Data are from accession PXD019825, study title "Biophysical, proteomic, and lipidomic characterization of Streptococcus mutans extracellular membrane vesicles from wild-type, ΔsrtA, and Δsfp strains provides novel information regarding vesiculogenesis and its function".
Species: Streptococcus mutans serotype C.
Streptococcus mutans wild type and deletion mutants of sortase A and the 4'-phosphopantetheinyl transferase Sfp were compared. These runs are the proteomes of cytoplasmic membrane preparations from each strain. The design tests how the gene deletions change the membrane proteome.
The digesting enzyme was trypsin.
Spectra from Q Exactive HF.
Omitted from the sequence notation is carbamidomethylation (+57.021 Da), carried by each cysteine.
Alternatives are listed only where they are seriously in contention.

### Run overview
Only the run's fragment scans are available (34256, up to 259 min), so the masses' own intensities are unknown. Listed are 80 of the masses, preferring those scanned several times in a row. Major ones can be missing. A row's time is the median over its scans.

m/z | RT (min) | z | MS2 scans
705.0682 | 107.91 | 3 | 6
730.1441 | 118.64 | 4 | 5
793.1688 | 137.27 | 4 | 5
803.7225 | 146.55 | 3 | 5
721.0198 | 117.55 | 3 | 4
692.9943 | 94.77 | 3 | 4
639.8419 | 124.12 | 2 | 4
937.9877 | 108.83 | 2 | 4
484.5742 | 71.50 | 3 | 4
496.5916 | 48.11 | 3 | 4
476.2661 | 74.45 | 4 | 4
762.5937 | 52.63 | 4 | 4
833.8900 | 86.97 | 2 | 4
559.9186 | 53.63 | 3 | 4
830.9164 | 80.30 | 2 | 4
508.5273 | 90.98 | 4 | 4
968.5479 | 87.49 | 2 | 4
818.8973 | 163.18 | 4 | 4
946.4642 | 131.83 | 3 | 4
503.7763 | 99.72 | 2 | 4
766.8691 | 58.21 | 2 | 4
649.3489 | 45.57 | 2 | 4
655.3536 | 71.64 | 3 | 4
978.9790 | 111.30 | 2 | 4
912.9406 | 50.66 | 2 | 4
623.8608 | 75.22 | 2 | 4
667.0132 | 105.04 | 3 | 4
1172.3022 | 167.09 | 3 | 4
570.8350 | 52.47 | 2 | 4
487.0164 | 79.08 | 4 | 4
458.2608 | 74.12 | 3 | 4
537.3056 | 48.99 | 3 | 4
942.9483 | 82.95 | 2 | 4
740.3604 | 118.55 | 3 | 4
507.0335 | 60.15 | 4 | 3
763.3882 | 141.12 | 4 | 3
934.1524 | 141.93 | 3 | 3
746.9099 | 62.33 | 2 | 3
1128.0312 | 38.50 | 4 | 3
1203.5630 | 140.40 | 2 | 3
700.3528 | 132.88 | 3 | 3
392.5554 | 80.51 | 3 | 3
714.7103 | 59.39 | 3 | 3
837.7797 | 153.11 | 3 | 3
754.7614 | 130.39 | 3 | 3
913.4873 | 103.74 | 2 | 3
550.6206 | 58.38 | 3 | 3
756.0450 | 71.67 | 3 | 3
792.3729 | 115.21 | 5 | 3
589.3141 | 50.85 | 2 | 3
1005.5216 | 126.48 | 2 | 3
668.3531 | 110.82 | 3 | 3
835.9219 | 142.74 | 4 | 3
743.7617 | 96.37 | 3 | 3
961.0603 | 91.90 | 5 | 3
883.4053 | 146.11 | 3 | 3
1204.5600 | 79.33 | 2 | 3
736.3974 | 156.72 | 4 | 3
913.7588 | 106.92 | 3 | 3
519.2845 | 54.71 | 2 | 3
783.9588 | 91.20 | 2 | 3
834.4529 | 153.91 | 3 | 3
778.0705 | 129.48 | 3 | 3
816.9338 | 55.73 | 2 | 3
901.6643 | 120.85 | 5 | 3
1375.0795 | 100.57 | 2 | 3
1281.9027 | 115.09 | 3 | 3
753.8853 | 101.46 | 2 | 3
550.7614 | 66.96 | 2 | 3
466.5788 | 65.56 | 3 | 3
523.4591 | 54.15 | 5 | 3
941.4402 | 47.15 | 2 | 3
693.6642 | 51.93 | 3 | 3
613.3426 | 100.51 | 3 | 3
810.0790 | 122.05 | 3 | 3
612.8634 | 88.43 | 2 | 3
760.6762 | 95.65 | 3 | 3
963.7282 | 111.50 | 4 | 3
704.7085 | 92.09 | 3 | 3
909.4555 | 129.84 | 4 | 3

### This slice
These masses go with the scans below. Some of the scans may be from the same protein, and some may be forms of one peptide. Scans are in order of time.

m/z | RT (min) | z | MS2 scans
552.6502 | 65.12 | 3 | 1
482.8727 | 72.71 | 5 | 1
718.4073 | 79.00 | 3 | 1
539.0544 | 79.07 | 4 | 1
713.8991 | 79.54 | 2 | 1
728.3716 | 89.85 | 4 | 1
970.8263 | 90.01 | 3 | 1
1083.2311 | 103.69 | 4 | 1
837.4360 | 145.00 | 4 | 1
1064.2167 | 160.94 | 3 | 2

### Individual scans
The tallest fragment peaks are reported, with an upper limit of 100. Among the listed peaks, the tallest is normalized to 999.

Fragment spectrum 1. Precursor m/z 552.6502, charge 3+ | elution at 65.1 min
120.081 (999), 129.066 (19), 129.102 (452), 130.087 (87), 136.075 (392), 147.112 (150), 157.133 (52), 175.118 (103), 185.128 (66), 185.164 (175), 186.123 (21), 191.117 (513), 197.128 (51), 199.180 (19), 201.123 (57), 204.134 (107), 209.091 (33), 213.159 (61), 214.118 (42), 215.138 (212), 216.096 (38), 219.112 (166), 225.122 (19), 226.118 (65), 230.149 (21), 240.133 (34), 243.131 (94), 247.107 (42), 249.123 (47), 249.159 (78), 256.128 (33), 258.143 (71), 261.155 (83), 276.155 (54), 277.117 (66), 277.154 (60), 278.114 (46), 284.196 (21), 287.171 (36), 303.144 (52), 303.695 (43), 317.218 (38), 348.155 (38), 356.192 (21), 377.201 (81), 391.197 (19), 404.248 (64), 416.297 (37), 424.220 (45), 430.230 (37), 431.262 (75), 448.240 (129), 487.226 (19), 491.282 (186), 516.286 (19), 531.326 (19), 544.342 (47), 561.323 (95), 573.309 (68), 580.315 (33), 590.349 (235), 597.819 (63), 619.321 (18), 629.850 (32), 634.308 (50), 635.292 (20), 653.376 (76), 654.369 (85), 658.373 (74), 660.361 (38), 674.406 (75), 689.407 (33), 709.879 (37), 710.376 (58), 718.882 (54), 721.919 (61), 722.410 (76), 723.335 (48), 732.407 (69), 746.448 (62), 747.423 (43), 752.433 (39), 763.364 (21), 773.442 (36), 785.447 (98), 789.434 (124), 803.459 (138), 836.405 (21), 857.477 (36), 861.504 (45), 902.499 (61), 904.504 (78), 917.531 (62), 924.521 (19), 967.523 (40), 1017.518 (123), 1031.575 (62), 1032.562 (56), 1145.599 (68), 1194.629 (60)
Best candidate: TKYIFVTGGVVSSIGK (very strong, 99%)
Peak assignments:
y1	147.112
y2	204.134
y3	317.218
y4	404.248
y5	491.282
y6	590.349
y9	803.459
y10	904.504
b2	230.149
b6	752.433
b9	967.523
y1-H2O	129.102
y1-NH3	130.087
y2-H2O	186.123
y9-H2O	785.447
internal GGV	214.118
internal TGG	216.096
internal VTG-H2O	240.133
internal VTG	258.143
internal YIF	424.220
imm. F	120.081
imm. Y	136.075
Probable co-eluting peptide: AFEIYNKDLLATEK, 3+, precursor 552.29. Ions: b2 219.112, y2 276.155, b3 348.155, y3 377.201, y4 448.240, y5 561.323, y6 674.406, y7 789.434, y8 917.531, y9 1031.575, y10 1194.629

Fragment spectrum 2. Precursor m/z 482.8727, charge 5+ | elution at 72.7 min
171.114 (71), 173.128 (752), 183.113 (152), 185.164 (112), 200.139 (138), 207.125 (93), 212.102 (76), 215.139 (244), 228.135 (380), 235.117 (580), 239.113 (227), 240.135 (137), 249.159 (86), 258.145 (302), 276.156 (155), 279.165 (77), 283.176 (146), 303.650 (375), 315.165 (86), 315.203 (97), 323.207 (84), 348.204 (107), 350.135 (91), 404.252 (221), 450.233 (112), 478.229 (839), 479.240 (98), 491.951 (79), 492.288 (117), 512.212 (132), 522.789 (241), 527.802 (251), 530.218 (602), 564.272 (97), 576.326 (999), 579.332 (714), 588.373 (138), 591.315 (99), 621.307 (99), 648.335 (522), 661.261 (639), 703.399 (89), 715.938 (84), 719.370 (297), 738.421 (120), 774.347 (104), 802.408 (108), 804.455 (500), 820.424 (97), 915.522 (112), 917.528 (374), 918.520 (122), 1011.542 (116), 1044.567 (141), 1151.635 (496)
Best candidate: KGEYLGATVQVIPHITDALKEK (very strong, 99%)
Peak assignments:
y2	276.156
y3	404.252
y5	588.373
y6	703.399
y7	804.455
y8	917.528
y9²⁺	527.802
y10	1151.635
y10²⁺	576.326
b3	315.165
b4	478.229
b5	591.315
b6	648.335
b7	719.370
b8	820.424
y2-H2O	258.145
b8-H2O	802.408
a4	450.233
internal LG	171.114
internal VQ-CO	200.139
internal PH-CO	207.125
internal IT	215.139
internal VQ	228.135
internal PH	235.117
internal IPH	348.204
internal GEY	350.135

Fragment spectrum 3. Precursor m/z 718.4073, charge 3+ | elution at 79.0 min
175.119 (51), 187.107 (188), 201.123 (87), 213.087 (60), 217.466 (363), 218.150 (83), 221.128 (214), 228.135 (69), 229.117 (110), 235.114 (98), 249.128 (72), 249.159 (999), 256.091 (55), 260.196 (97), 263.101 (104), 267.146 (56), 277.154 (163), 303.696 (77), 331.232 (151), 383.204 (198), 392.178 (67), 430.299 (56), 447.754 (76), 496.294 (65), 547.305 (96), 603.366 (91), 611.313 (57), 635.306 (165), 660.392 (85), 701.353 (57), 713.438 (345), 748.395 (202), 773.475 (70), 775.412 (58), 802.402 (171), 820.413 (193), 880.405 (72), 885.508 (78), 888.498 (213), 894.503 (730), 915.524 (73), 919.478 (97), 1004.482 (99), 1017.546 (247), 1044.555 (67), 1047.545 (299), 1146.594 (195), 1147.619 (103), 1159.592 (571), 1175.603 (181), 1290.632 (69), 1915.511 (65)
Relative to scan 2, the neutral mass is about 257.13 Da lighter. The peaks in common include scan 2's b8. Shifted by that mass, divided by the ion's charge: scan 2's y8 to 660.392 (y6 here), y10 to 894.503 (y8 here), y10²⁺ to 447.754 (y8²⁺ here).
Best candidate: KGEYLGATVQVIPHITDALK (strong, 90%)
Peak assignments:
y2	260.196
y3	331.232
y5	547.305
y6	660.392
y8	894.503
y8²⁺	447.754
b8	820.413
b9	919.478
b10	1047.545
b11	1146.594
b7-H2O	701.353
b8-H2O	802.402
Probable co-eluting peptide: FDGTEDAVETIIK, 2+, precursor 719.36. Ions: b2 263.101, y5 603.366, y7 773.475, y8 888.498, y9 1017.546, y11 1175.603, y12 1290.632

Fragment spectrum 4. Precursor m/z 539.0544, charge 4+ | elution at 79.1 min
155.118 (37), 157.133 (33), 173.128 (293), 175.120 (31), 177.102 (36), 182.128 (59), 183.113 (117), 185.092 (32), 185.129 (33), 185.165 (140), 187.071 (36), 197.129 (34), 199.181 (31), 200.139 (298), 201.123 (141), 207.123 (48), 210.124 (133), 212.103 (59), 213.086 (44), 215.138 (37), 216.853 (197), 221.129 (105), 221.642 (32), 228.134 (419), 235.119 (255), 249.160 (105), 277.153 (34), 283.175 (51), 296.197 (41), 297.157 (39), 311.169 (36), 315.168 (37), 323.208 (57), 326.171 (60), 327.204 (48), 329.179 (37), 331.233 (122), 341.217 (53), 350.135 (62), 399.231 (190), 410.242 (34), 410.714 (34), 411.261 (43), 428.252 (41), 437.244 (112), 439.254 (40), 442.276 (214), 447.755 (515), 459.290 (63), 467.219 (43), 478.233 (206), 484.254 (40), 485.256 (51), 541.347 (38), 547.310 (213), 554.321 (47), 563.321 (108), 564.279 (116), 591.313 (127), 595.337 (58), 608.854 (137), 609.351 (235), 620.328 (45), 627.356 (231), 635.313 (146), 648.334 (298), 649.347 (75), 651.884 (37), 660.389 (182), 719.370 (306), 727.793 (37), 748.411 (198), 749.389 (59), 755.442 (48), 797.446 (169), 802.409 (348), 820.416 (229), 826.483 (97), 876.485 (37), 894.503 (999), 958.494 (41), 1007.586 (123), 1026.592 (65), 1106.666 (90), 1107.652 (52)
The same neutral mass as scan 3, at another charge and at about the same time. Recurring here: that scan's b8, y3, y5, y6, y8 and y8²⁺.
Best candidate: KGEYLGATVQVIPHITDALK (very strong, 99%)
Peak assignments:
y3	331.233
y5	547.310
y6	660.389
y7	797.446
y7²⁺	399.231
y8	894.503
y8²⁺	447.755
y9	1007.586
y10	1106.666
b3	315.168
b4	478.233
b5	591.313
b6	648.334
b7	719.370
b8	820.416
b8²⁺	410.714
y4-H2O	428.252
y8-H2O	876.485
y11-H2O²⁺	608.854
y11-NH3²⁺	609.351
b3-H2O	297.157
b8-H2O	802.409
a5	563.321
internal AL-CO	157.133
internal TV-CO	173.128
internal TV-H2O	183.113
internal AL	185.129
internal GE	187.071
internal IT-H2O	197.129
internal VQ-CO	200.139
internal TV	201.123
internal PH-CO	207.123
internal IT	215.138
internal VQ	228.134
internal PH	235.119
internal YL-CO	249.160
internal YL	277.153
internal TVQ-H2O	311.169
internal VQV	327.204
internal TVQ	329.179
internal QVI	341.217
internal GEY	350.135
internal PHITD	564.279
internal PHITDA	635.313

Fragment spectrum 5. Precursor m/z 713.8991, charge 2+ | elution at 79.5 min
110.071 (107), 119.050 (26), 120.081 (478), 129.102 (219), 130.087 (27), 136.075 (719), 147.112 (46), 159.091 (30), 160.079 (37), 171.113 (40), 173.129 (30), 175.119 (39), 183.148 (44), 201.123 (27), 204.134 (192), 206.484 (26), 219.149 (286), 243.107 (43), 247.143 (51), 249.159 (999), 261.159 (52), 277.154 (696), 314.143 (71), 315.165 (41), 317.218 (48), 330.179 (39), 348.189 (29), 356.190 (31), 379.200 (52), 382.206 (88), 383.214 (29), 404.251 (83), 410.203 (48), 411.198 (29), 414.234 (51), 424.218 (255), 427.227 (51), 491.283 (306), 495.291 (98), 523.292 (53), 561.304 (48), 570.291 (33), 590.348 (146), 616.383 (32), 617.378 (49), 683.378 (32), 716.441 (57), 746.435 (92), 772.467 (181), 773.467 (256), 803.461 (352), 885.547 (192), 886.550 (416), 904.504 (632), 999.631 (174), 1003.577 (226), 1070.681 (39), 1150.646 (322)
Against scan 1, this peptide measures about 229.15 Da lighter. The peaks in common include scan 1's y1, y2, y3, y4, y5, y6, y9 and y10. Shifted by that mass: that scan's b6 to 523.292 (b4 here).
Best candidate: YIFVTGGVVSSIGK (very strong, 99%)
Peak assignments:
y1	147.112
y2	204.134
y3	317.218
y4	404.251
y5	491.283
y6	590.348
y8	746.435
y9	803.461
y10	904.504
y11	1003.577
y12	1150.646
b2	277.154
b3	424.218
b4	523.292
y1-H2O	129.102
y1-NH3	130.087
a2	249.159
internal IG	171.113
internal VT-CO	173.129
internal VT	201.123
internal FV-CO	219.149
internal FV	247.143
internal IF	261.159
internal VTGG	315.165
internal FVT-H2O	330.179
internal FVT	348.189
imm. F	120.081
imm. Y	136.075

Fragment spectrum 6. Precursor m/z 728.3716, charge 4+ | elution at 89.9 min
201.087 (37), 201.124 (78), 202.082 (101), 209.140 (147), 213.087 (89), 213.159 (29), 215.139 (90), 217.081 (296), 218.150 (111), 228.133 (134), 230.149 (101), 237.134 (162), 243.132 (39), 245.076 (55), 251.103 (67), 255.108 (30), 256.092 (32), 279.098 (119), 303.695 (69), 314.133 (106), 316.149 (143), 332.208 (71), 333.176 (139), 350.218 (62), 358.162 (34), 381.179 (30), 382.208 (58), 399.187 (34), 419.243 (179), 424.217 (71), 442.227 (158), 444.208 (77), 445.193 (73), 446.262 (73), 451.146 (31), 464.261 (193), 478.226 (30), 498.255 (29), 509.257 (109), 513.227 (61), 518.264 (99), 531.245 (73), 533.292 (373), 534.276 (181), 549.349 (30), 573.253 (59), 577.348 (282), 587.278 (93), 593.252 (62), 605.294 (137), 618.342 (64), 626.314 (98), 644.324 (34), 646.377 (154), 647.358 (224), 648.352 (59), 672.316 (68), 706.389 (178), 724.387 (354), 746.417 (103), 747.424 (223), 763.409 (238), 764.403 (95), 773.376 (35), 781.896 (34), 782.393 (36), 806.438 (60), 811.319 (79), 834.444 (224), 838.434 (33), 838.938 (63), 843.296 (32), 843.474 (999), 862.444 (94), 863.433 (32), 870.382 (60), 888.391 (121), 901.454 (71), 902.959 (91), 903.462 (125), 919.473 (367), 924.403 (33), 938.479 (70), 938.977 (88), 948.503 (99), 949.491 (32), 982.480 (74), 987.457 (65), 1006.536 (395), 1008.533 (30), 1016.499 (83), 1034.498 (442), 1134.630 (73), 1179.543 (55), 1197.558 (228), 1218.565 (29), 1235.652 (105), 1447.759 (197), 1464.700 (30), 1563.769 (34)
Best candidate: HVLNLEGANSAELDPDTKYPVIDIMR (very strong, 99%)
Peak assignments:
y3	419.243
y5	647.358
y6	746.417
y7	843.474
y8	1006.536
y9	1134.630
y10²⁺	618.342
y12	1447.759
y12²⁺	724.387
y13²⁺	781.896
y14²⁺	838.434
y15²⁺	902.959
y16²⁺	938.479
b2	237.134
b3	350.218
b4	464.261
b5	577.348
b6	706.389
b7	763.409
b7²⁺	382.208
b8	834.444
b10²⁺	518.264
b19²⁺	1034.498
y13-NH3²⁺	773.376
b3-H2O	332.208
b10-H2O²⁺	509.257
b12-NH3	1218.565
a2	209.140
a5	549.349
internal AE	201.087
internal NS	202.082
internal DP	213.087
internal VL	213.159
internal LE-CO	215.139
internal DT	217.081
internal LN	228.133
internal TK	230.149
internal LE	243.132
internal PDT	314.133
internal ELD	358.162
internal PDTK	442.227
internal PDTKY	605.294
y13²⁺ M+1	782.393
y14²⁺ M+1	838.938
y15²⁺ M+1	903.462
y16²⁺ M+1	938.977

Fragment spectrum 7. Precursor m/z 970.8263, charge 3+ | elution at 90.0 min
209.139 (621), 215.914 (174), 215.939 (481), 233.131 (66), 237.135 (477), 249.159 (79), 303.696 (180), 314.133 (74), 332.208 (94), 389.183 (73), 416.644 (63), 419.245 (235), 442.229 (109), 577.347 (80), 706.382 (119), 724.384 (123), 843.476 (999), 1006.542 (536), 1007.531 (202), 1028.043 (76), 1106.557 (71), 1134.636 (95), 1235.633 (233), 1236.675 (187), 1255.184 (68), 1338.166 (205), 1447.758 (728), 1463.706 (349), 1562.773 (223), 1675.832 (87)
Same neutral mass as scan 6, at another charge and at about the same time. The peaks in common include scan 6's b5, b6, y3, y7, y8, y9, y12 and y12²⁺.
Best candidate: HVLNLEGANSAELDPDTKYPVIDIMR (strong, 90%)
Peak assignments:
y3	419.245
y7	843.476
y8	1006.542
y9	1134.636
y12	1447.758
y12²⁺	724.384
y13	1562.773
b2	237.135
b5	577.347
b6	706.382
b11	1106.557
b14	1463.706
b3-H2O	332.208
a2	209.139
internal PDT	314.133
internal PDTK	442.229

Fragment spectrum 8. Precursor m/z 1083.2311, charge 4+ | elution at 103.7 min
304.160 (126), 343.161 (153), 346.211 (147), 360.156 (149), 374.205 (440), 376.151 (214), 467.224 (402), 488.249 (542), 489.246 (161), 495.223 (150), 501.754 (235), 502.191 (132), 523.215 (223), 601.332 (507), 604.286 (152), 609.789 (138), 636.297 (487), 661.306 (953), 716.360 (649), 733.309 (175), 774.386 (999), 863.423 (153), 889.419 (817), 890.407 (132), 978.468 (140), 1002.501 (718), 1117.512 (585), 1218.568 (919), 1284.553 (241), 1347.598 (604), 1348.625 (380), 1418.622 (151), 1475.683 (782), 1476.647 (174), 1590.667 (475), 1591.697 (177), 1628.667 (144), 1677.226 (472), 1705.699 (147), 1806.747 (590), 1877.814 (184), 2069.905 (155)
Best candidate: FDPYINIDPGTMSPYQHGEVYVTDDGAETDLDLGHYER (strong, 90%)
Peak assignments:
y2	304.160
y3	467.224
y4	604.286
y5	661.306
y6	774.386
y7	889.419
y8	1002.501
y8²⁺	501.754
y9	1117.512
y10	1218.568
y10²⁺	609.789
y11	1347.598
y13	1475.683
y15	1705.699
y16	1806.747
b3	360.156
b4	523.215
b5	636.297
b7	863.423
b8	978.468
y28-H2O²⁺	1590.667
b6-NH3	733.309
b37-NH3²⁺	2069.905
a4	495.223
internal NID	343.161
internal PYI	374.205
internal DPY	376.151
internal PYIN	488.249
internal PYINI	601.332
internal PYINID	716.360

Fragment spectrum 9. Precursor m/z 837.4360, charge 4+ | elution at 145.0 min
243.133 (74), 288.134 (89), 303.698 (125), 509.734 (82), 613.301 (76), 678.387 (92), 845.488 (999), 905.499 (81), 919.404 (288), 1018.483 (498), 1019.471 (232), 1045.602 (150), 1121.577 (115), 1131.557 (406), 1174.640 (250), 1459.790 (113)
Best candidate: RAATTTDSDVIITEVGGTVGDIESLPFLEALR (weak, 60%) / something unlisted (weak, 40%)
Peak assignments:
y7	845.488
y9	1045.602
y10	1174.640
y13	1459.790
b9	919.404
b10	1018.483
b10²⁺	509.734
b11	1131.557
internal IE	243.133

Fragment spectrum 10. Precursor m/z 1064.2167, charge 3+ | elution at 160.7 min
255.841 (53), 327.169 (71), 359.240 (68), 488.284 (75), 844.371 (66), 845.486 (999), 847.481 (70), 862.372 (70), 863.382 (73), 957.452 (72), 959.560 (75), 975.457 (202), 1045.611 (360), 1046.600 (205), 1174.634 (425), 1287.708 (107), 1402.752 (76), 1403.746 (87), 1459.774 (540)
Best candidate: AATTTDSDVIITEVGGTVGDIESLPFLEALR (strong, 90%)
Peak assignments:
y3	359.240
y4	488.284
y7	845.486
y9	1045.611
y10	1174.634
y11	1287.708
y12	1402.752
y13	1459.774
b9	862.372
b10	975.457
b4-H2O	327.169
b9-H2O	844.371
b10-H2O	957.452
b9 M+1	863.382
y12 M+1	1403.746

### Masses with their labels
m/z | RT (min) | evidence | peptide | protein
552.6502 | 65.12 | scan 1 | TKYIFVTGGVVSSIGK | pyrG
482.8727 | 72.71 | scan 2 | KGEYLGATVQVIPHITDALKEK | pyrG
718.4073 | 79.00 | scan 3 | KGEYLGATVQVIPHITDALK | pyrG
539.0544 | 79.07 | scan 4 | KGEYLGATVQVIPHITDALK | pyrG
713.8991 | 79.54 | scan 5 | YIFVTGGVVSSIGK | pyrG
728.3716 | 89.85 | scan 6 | HVLNLEGANSAELDPDTKYPVIDIMR | pyrG
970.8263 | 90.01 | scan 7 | HVLNLEGANSAELDPDTKYPVIDIMR | pyrG
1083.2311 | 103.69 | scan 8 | FDPYINIDPGTMSPYQHGEVYVTDDGAETDLDLGHYER | pyrG
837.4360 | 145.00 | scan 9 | RAATTTDSDVIITEVGGTVGDIESLPFLEALR (uncertain) | pyrG, if the peptide is right
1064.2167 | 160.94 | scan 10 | AATTTDSDVIITEVGGTVGDIESLPFLEALR | pyrG

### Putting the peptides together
- Scans 1, 2, 3, 4, 5, 6, 7, 8 and 10: 7 peptides of CTP synthase (pyrG, Q8DWG1). These scans cover residues 2-17, 40-77, 104-125, 129-159 and 394-419 of its 536 residues. Scan 9 may belong here too.